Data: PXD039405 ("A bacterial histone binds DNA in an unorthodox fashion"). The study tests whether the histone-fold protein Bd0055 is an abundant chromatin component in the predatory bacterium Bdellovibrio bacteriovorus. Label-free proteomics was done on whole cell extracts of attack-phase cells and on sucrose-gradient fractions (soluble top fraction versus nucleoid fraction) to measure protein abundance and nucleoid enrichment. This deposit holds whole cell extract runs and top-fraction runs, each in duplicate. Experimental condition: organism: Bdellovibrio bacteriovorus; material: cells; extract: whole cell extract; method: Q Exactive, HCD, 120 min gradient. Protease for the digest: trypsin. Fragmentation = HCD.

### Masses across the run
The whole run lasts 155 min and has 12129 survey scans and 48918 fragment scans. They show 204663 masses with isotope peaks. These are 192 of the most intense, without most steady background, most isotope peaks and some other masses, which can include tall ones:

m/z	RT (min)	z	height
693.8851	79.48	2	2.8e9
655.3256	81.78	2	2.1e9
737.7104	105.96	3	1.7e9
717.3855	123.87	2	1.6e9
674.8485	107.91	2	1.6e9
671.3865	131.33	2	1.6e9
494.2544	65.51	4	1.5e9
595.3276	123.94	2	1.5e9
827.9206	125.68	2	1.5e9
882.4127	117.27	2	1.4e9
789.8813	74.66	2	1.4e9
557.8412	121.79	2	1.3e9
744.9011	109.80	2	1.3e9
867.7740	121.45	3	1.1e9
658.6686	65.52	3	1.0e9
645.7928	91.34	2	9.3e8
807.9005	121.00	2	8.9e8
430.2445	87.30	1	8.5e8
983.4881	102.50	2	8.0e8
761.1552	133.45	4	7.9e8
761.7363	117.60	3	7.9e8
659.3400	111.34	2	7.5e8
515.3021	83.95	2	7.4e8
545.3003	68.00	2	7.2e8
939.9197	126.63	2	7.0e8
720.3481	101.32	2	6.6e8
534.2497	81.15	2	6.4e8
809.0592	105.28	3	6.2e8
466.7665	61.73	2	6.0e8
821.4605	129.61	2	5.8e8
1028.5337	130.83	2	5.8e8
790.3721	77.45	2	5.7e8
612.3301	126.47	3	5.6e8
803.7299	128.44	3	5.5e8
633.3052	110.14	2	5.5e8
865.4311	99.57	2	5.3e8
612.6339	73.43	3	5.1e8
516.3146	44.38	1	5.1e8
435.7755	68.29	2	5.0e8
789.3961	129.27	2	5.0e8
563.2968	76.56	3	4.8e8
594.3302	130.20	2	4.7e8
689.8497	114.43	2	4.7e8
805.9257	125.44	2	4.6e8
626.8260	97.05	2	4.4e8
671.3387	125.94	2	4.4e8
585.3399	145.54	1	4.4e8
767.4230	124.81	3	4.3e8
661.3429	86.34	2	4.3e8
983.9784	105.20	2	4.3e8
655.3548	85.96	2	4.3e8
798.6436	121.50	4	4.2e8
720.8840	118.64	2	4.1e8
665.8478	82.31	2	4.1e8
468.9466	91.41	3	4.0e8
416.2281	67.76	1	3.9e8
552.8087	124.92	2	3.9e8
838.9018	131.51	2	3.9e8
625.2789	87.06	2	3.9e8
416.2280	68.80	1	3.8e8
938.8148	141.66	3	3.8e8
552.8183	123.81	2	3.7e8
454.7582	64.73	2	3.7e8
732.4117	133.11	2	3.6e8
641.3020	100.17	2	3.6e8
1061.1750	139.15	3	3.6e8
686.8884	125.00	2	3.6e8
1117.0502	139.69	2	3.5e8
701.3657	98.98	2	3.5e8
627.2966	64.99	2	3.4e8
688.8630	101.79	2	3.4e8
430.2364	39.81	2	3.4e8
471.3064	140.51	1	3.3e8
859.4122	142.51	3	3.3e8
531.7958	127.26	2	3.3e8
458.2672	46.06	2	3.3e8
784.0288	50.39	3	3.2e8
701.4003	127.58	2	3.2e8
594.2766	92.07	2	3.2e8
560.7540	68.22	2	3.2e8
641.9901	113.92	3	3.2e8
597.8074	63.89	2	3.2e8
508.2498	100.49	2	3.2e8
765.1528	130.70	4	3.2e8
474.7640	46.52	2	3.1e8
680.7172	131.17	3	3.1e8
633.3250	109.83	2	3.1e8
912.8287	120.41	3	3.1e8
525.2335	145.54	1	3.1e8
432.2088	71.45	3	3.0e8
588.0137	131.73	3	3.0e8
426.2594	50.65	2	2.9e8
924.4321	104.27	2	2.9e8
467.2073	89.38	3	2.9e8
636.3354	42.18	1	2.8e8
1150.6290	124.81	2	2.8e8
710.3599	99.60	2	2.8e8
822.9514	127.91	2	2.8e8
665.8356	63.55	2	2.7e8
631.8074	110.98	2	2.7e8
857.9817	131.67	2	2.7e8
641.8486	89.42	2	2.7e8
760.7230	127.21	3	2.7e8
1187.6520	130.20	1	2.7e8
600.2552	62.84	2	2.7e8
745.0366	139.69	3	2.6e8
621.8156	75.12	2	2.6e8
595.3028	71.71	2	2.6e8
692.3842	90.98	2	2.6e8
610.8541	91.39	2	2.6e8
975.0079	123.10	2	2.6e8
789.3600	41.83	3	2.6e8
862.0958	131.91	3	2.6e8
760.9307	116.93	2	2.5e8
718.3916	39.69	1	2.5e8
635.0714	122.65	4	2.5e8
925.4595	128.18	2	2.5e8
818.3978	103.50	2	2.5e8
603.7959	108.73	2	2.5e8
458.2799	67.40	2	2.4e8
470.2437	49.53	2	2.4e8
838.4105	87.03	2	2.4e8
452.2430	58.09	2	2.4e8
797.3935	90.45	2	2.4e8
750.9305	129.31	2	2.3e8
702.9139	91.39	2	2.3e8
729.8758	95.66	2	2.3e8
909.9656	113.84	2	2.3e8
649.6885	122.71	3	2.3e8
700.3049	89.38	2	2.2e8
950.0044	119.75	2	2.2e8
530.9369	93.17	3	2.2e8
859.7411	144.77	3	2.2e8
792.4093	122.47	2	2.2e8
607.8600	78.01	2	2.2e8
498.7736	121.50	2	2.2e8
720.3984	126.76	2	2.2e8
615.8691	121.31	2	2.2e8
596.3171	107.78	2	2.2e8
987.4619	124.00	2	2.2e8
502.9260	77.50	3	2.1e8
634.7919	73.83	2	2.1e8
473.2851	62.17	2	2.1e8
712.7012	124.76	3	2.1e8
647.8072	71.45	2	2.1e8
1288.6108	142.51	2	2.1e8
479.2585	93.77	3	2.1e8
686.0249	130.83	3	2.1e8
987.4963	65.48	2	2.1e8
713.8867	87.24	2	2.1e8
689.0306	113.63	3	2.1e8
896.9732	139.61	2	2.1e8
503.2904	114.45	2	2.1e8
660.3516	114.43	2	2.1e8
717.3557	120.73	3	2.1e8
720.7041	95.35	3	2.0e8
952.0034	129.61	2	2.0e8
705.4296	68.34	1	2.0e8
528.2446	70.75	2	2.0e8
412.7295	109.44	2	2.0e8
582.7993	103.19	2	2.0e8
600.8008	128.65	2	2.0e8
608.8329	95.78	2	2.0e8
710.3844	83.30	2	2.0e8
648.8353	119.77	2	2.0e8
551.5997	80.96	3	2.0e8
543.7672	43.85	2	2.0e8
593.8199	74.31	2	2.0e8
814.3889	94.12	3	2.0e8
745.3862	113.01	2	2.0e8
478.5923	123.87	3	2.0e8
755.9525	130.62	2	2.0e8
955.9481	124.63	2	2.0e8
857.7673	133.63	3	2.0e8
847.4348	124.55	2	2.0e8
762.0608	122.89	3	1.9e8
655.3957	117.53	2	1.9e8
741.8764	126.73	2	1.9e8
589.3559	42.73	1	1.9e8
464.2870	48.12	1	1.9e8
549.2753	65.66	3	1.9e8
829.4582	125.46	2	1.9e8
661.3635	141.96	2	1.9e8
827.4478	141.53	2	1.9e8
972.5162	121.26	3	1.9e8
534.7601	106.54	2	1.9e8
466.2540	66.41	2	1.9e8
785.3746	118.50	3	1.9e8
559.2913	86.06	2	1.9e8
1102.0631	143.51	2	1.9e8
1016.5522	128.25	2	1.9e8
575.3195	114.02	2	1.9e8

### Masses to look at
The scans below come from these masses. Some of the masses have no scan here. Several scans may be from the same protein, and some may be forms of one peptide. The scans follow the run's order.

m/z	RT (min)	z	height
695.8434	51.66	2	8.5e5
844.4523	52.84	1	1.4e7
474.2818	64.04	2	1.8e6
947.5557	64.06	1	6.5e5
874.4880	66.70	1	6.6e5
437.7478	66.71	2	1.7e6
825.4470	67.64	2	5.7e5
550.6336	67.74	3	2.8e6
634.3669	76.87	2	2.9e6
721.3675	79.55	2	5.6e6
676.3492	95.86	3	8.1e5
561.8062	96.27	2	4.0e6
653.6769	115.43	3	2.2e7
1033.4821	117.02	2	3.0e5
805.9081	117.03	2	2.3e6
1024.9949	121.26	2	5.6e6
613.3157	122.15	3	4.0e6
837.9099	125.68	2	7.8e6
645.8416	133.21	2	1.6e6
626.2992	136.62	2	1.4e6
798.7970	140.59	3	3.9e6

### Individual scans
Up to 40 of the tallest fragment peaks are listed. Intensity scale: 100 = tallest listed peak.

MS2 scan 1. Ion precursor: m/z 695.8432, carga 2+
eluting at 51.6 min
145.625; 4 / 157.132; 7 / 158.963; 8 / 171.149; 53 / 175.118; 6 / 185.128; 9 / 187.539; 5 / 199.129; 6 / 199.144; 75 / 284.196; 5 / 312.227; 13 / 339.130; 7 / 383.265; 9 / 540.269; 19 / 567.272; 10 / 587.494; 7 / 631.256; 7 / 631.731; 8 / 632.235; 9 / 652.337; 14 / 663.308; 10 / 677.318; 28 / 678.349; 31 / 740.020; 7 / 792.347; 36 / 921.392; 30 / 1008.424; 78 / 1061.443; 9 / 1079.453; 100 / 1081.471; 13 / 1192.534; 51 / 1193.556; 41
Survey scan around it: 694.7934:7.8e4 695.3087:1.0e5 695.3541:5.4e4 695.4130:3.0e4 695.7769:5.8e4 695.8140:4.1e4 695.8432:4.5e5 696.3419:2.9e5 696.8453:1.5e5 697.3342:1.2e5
Sequence: VVIASEDTEQGSR
Conf.: high, 99%
Annotated peaks:
mz,ion
1079.453,y10
1008.424,y9
199.144,b2
171.149,a2
1192.534,y11
792.347,y7
921.392,y8
677.318,y6
312.227,b3
1061.443,y10-18
185.128,internal-IA
383.265,b4
157.132,internal-IA-28
175.118,y1
284.196,internal-VIA

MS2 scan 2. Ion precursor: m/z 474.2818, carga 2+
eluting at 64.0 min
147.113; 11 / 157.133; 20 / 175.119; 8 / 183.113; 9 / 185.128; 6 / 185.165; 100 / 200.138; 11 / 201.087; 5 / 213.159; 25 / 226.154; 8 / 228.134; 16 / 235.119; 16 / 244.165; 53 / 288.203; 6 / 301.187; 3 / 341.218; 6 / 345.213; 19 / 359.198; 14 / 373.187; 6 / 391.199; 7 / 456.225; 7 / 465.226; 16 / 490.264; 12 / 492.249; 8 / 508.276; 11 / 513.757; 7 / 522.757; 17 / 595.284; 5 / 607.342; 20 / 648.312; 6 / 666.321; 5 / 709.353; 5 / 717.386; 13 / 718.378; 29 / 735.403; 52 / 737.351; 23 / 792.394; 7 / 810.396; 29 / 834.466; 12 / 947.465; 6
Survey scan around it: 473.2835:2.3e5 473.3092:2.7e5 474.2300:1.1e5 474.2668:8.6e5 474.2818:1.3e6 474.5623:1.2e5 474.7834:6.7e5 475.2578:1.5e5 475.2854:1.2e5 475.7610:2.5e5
Sequence: LVQVYTPK
Conf.: high, 99%
Annotated peaks:
mz,ion
185.165,a2
244.165,y2
735.403,y6
718.378,y6-17
213.159,b2
607.342,y5
345.213,y3
228.134,internal-VQ
359.198,y6-18^2
717.386,y6-18
490.264,y4-18
834.466,y7
508.276,y4
147.113,y1
200.138,internal-VQ-28
226.154,y2-18
391.199,internal-QVY
341.218,b3

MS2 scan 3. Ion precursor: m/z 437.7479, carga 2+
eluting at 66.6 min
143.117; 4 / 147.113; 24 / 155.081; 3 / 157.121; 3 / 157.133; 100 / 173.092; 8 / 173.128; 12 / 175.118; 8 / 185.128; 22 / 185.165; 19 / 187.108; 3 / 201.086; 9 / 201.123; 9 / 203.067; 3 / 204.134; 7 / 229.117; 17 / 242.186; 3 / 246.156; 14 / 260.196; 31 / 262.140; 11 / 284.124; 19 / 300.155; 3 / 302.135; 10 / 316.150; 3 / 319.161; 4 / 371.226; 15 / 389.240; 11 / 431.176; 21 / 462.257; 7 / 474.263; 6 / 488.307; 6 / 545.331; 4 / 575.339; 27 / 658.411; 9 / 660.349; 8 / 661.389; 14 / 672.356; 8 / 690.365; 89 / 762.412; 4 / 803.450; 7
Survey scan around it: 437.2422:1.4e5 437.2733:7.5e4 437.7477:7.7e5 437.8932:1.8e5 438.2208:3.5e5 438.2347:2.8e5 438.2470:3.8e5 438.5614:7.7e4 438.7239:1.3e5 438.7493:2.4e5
Sequence: ALDSVELK
Conf.: high, 99%
Annotated peaks:
mz,ion
157.133,a2
690.365,y6
260.196,y2
575.339,y5
147.113,y1
185.128,b2
431.176,internal-DSVE
284.124,internal-DSV-18
229.117,internal-LD
371.226,y3-18
389.240,y3
302.135,internal-DSV
201.123,internal-LD-28
672.356,y6-18
803.450,y7
488.307,y4
187.108,internal-SV
242.186,y2-18
300.155,b3
203.067,internal-DS
316.150,internal-LDS

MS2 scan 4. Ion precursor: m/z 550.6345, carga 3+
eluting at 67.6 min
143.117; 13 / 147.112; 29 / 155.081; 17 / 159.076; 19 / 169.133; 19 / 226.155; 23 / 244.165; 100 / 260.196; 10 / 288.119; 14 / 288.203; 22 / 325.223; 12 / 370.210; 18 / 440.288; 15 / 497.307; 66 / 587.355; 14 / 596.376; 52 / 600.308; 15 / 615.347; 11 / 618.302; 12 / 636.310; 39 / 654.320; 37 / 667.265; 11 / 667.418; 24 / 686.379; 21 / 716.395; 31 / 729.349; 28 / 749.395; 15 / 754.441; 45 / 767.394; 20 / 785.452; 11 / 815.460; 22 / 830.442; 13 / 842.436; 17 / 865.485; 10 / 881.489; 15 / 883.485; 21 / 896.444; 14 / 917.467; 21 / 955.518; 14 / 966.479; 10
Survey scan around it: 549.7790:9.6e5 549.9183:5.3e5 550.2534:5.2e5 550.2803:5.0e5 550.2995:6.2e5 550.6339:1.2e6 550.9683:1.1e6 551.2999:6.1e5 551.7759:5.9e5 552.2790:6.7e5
Sequence: GIGHSTTIESAVGPVPK
Conf.: high, 99%
Annotated peaks:
mz,ion
244.165,y2
497.307,y5
596.376,y6
754.441,y8
636.310,b7-18
654.320,b7
147.112,y1
667.418,y7
226.155,y2-18
883.485,y9
159.076,internal-SA
155.081,internal-GP
749.395,b8-18
440.288,y4
896.444,b9
288.119,internal-ESA
143.117,a2
325.223,y3-18

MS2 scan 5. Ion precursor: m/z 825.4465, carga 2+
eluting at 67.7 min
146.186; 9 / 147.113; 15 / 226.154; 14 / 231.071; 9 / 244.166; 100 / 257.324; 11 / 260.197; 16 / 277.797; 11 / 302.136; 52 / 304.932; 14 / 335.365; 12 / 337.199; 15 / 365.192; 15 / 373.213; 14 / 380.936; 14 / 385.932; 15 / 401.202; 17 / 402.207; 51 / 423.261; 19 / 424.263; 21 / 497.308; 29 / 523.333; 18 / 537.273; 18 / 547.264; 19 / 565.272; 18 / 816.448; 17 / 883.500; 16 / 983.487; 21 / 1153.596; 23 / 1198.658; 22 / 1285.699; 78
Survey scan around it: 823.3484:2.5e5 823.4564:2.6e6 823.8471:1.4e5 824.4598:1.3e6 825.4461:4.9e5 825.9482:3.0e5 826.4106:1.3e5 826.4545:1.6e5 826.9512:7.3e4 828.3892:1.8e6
Same neutral mass as scan 4, at another charge and at about the same time. Recurring here: that scan's y1, y2, y5 and y9.
Sequence: GIGHSTTIESAVGPVPK
Conf.: fairly high, 90%
Annotated peaks:
mz,ion
244.166,y2
1285.699,y13
497.308,y5
1153.596,b12
1198.658,y12
983.487,b10
423.261,y4-17
401.202,internal-IESA
816.448,parent-18^2
883.500,y9
337.199,a4
365.192,b4
147.113,y1
226.154,y2-18

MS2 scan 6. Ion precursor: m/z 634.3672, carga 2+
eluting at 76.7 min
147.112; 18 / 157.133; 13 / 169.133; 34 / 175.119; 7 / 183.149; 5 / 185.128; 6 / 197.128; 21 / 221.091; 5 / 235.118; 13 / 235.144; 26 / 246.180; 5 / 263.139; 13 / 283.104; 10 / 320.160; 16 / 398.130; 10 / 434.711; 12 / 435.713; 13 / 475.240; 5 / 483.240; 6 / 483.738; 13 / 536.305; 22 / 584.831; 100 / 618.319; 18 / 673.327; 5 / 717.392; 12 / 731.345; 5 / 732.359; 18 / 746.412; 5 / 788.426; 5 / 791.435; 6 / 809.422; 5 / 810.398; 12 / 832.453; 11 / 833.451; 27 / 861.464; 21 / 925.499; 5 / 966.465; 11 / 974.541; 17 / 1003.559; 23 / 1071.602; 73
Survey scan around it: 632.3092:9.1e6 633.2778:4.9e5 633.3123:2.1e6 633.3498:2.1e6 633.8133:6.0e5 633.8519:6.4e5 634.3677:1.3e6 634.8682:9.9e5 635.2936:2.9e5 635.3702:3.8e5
Sequence: VPPLAEQSSIVK
Conf.: high, 99%
Annotated peaks:
mz,ion
584.831,y11^2
1071.602,y10
169.133,a2
536.305,y10^2
197.128,b2
861.464,y8
147.112,y1
974.541,y9
157.133,internal-LA-28
717.392,b7-18
185.128,internal-LA
246.180,y2

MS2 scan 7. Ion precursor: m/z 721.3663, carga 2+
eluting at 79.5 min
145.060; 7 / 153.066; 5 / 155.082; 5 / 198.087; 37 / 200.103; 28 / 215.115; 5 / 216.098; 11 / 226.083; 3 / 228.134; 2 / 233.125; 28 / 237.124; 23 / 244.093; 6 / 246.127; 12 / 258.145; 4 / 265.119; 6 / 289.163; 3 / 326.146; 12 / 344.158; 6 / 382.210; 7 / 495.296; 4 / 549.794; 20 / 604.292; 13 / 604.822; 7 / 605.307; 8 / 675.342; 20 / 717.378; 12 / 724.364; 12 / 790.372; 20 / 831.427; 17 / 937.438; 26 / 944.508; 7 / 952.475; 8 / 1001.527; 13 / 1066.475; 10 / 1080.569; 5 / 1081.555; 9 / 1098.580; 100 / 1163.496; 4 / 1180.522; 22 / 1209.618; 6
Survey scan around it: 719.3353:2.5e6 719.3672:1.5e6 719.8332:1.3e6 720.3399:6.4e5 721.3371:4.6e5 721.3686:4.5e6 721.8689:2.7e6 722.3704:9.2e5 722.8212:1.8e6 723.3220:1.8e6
Sequence: GSAQPGLNLNDVEK
Conf.: high, 99%
Annotated peaks:
mz,ion
1098.580,y10
198.087,b3-18
200.103,internal-AQ
549.794,y10^2
831.427,y7
604.292,y5
1001.527,y9
326.146,b4-18
717.378,y6
216.098,b3
1081.555,y10-17
952.475,b10
605.307,y11-17^2
944.508,y8
382.210,internal-PGLN
145.060,b2
604.822,y11-18^2
344.158,b4
1209.618,y11-17
155.082,internal-PG
1080.569,y10-18
495.296,internal-PGLNL
258.145,y2-18
228.134,internal-LN

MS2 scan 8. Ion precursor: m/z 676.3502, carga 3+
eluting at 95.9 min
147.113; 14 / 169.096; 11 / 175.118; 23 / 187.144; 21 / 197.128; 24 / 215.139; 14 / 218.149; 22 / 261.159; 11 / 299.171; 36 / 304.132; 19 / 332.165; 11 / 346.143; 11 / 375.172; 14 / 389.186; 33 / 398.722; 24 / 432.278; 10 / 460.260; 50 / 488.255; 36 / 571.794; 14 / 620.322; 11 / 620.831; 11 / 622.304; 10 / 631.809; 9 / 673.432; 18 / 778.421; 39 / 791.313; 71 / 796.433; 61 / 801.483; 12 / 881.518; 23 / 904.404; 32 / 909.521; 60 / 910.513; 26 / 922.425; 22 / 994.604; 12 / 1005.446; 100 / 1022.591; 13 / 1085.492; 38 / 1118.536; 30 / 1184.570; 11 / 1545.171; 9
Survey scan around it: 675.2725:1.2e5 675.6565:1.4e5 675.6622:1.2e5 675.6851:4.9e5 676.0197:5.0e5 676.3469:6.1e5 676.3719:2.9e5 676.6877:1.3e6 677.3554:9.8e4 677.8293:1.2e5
Sequence: IRVPENSLITLDEENER
Conf.: fairly high, 90%
Annotated peaks:
mz,ion
1005.446,y8
791.313,y6
796.433,b7
909.521,b8
778.421,b7-18
904.404,y7
1118.536,y9
398.722,b7^2
197.128,internal-VP
881.518,a8
175.118,y1
187.144,internal-IT-28
215.139,internal-IT
1022.591,b9
994.604,a9

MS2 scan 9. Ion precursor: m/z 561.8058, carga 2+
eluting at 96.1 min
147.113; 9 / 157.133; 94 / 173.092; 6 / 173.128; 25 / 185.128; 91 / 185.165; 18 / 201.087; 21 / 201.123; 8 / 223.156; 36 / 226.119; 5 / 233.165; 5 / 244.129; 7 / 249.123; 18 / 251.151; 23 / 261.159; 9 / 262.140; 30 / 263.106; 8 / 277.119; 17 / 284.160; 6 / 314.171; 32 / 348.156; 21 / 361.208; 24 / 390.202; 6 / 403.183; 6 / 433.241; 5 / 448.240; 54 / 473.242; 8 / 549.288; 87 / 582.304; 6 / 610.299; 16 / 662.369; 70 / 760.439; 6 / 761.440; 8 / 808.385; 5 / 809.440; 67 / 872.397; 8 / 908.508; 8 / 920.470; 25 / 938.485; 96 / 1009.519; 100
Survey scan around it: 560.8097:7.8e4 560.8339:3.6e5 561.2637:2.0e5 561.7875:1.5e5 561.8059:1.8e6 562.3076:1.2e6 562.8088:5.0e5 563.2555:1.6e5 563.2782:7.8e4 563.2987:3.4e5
Sequence: IAEFLTSVDK
Conf.: high, 99%
Annotated peaks:
mz,ion
1009.519,y9
938.485,y8
157.133,a2
185.128,b2
549.288,y5
662.369,y6
809.440,y7
448.240,y4
314.171,b3
262.140,y2
920.470,y8-18
361.208,y3
348.156,internal-AEF
201.087,internal-AE
249.123,internal-EF-28
277.119,internal-EF
147.113,y1
261.159,internal-FL
244.129,y2-18
403.183,internal-TSVD
390.202,internal-EFL
173.092,internal-AE-28
233.165,internal-FL-28

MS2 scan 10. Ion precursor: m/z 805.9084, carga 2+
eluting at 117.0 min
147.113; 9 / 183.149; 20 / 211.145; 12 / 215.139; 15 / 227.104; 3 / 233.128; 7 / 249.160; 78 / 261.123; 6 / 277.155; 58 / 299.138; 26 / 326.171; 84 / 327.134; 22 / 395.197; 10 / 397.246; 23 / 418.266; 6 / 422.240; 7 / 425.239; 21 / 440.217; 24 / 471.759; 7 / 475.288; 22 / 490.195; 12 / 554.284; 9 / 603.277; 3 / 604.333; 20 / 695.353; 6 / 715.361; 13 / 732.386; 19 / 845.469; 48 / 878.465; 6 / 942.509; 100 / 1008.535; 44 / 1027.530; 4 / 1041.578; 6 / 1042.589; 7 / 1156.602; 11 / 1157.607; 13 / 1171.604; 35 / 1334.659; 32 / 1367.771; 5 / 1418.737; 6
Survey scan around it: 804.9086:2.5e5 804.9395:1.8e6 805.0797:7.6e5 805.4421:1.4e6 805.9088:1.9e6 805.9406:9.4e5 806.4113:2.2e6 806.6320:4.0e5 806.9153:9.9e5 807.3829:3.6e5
Sequence: YLYYYLQEGTGLK
Conf.: high, 99%
Annotated peaks:
mz,ion
249.160,a2
277.155,b2
845.469,y8
1008.535,y9
1171.604,y10
1334.659,y11
299.138,internal-YY-28
440.217,b3
475.288,y5
327.134,internal-YY
604.333,y6
732.386,y7
715.361,y7-17
490.195,internal-YYY
147.113,y1
418.266,y4
603.277,b4

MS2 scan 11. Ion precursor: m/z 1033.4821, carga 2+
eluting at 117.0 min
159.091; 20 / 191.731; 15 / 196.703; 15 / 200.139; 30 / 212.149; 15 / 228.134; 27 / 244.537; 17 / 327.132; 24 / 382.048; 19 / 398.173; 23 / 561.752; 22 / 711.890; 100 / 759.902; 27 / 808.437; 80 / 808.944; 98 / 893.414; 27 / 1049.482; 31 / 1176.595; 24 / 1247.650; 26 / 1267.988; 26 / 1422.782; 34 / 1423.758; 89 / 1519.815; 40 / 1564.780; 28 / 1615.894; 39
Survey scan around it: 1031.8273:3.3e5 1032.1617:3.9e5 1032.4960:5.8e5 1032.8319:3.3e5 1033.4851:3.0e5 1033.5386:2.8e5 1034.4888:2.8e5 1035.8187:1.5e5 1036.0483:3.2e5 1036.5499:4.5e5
Sequence: unidentified

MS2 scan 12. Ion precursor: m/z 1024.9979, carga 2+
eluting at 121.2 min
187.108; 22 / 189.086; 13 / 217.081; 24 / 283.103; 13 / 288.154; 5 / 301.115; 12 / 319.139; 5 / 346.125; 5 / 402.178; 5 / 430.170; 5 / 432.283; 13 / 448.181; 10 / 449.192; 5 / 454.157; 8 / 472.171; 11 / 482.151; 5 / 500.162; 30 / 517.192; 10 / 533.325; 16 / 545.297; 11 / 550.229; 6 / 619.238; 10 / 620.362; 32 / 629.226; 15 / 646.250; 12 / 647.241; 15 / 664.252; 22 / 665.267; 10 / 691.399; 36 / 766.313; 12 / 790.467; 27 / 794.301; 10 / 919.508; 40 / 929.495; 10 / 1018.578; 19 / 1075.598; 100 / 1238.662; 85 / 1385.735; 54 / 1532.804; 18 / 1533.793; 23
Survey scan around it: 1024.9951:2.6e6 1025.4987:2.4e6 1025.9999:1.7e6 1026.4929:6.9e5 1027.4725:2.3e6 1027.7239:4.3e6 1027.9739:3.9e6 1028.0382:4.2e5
Sequence: unknown

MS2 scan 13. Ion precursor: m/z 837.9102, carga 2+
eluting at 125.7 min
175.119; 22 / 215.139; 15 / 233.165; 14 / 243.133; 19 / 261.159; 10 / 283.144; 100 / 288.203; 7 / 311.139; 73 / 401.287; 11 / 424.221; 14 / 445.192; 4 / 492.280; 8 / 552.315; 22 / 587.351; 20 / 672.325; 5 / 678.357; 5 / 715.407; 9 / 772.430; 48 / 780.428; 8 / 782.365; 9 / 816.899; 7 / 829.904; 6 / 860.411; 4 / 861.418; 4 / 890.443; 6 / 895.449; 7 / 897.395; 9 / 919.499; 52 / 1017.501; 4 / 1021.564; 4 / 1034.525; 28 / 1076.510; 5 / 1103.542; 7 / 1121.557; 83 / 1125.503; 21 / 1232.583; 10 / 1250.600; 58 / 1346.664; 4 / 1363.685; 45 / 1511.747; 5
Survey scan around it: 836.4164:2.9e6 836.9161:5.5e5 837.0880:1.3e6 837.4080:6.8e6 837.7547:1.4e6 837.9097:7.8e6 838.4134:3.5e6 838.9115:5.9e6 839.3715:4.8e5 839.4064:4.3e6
Sequence: YFLESDFGQGEILR via the M+1 peak
Conf.: high, 99%
Annotated peaks:
mz,ion
283.144,a2
1121.557,y10
311.139,b2
1250.600,y11
919.499,y8
772.430,y7
1363.685,y12
1034.525,y9
175.119,y1
587.351,y5
243.133,internal-LE
215.139,internal-LE-28
233.165,internal-FL-28
424.221,b3
401.287,y3
261.159,internal-FL
1232.583,y11-18
715.407,y6
1103.542,y10-18
288.203,y2
445.192,internal-LESD
1346.664,y12-17
1017.501,y9-17

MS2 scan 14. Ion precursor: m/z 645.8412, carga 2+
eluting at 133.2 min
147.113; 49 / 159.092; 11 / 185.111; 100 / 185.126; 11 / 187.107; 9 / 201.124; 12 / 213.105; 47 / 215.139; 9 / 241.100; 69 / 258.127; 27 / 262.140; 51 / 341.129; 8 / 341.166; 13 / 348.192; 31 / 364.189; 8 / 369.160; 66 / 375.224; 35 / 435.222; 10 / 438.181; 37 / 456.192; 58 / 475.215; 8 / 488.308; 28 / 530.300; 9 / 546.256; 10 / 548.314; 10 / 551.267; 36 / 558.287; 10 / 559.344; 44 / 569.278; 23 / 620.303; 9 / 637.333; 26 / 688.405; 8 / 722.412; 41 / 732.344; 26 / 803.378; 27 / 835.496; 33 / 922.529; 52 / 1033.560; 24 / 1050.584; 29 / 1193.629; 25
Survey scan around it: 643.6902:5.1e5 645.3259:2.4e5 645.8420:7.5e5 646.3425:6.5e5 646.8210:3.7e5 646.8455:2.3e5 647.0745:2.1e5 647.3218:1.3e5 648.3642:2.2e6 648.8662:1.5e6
Sequence: unassigned

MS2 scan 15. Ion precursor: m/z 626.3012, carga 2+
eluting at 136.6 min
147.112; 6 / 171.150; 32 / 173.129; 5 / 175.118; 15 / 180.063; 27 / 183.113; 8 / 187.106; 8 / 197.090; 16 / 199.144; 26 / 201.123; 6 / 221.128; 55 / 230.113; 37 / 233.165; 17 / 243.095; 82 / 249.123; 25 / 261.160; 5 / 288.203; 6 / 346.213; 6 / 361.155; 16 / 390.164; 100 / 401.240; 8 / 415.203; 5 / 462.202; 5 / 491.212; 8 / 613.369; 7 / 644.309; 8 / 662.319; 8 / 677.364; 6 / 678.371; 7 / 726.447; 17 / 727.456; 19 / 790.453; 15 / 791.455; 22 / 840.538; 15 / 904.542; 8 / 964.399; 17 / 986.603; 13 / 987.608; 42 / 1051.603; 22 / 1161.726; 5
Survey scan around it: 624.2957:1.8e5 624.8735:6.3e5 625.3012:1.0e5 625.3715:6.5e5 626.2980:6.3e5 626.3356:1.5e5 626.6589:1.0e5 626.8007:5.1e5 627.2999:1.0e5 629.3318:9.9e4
Sequence: no confident match

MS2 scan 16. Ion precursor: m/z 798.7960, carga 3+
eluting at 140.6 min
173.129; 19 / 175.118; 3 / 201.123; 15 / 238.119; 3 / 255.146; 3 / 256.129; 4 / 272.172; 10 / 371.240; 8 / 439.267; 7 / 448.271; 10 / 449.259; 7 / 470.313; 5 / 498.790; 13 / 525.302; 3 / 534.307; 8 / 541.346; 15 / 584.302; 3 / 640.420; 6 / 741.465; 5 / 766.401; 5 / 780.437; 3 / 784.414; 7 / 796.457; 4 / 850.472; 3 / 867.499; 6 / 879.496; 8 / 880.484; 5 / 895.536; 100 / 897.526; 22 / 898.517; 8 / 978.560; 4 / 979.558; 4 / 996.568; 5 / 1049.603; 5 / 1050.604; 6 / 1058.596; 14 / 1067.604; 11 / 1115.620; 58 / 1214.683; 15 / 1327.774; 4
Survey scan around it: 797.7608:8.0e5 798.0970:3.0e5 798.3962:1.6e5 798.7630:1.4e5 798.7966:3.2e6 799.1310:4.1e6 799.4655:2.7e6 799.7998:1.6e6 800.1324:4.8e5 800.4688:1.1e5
Sequence: TVLNGGELLVALVGYPGTVAVVPR
Conf.: high, 99%
Annotated peaks:
mz,ion
895.536,y9
1115.620,y11
173.129,a2
1214.683,y12
201.123,b2
541.346,y5
1058.596,y10
1067.604,b11
272.172,y2
448.271,y9^2
879.496,b9-18
371.240,y3
784.414,b8
439.267,y9-18^2
640.420,y6
1050.604,b11-18 13C
880.484,b9-17
470.313,y4
1049.603,b11-18
996.568,b10
766.401,b8-18
741.465,y7
256.129,internal-PGT
979.558,b10-17
978.560,b10-18
1327.774,y13
255.146,y2-17
175.118,y1
238.119,internal-PGT-18
525.302,internal-PGTVAV

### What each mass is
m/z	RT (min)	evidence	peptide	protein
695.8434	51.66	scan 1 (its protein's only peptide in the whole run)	VVIASEDTEQGSR	Lipoprotein (Q6MKY7) (rests on one peptide)
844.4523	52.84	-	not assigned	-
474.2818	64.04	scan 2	LVQVYTPK	hsdS
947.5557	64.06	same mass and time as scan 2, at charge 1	LVQVYTPK	hsdS
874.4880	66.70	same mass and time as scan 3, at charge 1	ALDSVELK	hsdS
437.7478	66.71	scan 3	ALDSVELK	hsdS
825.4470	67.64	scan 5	GIGHSTTIESAVGPVPK	hsdS
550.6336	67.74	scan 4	GIGHSTTIESAVGPVPK	hsdS
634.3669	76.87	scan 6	VPPLAEQSSIVK	hsdS
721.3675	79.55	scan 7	GSAQPGLNLNDVEK	hsdS
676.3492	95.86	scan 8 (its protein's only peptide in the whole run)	IRVPENSLITLDEENER	Putative lipoprotein LipL45 (Q6MP32) (rests on one peptide)
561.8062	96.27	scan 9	IAEFLTSVDK	hsdS
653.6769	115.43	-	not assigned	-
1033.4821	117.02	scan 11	not assigned	-
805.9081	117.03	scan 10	YLYYYLQEGTGLK	hsdS
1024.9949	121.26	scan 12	not assigned	-
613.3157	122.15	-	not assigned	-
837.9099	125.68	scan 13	YFLESDFGQGEILR via the M+1 peak	hsdS
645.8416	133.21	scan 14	not assigned	-
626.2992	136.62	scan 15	not assigned	-
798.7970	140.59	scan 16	TVLNGGELLVALVGYPGTVAVVPR	hsdS

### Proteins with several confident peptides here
- Scans 2, 3, 4, 5, 6, 7, 9, 10, 13 and 16: 9 peptides of Type I restriction-modification system, S subunit (hsdS, Q6MH62). These scans cover residues 70-93, 120-133, 150-157, 164-173, 200-216, 329-341, 349-362 and 367-386 of its 417 residues.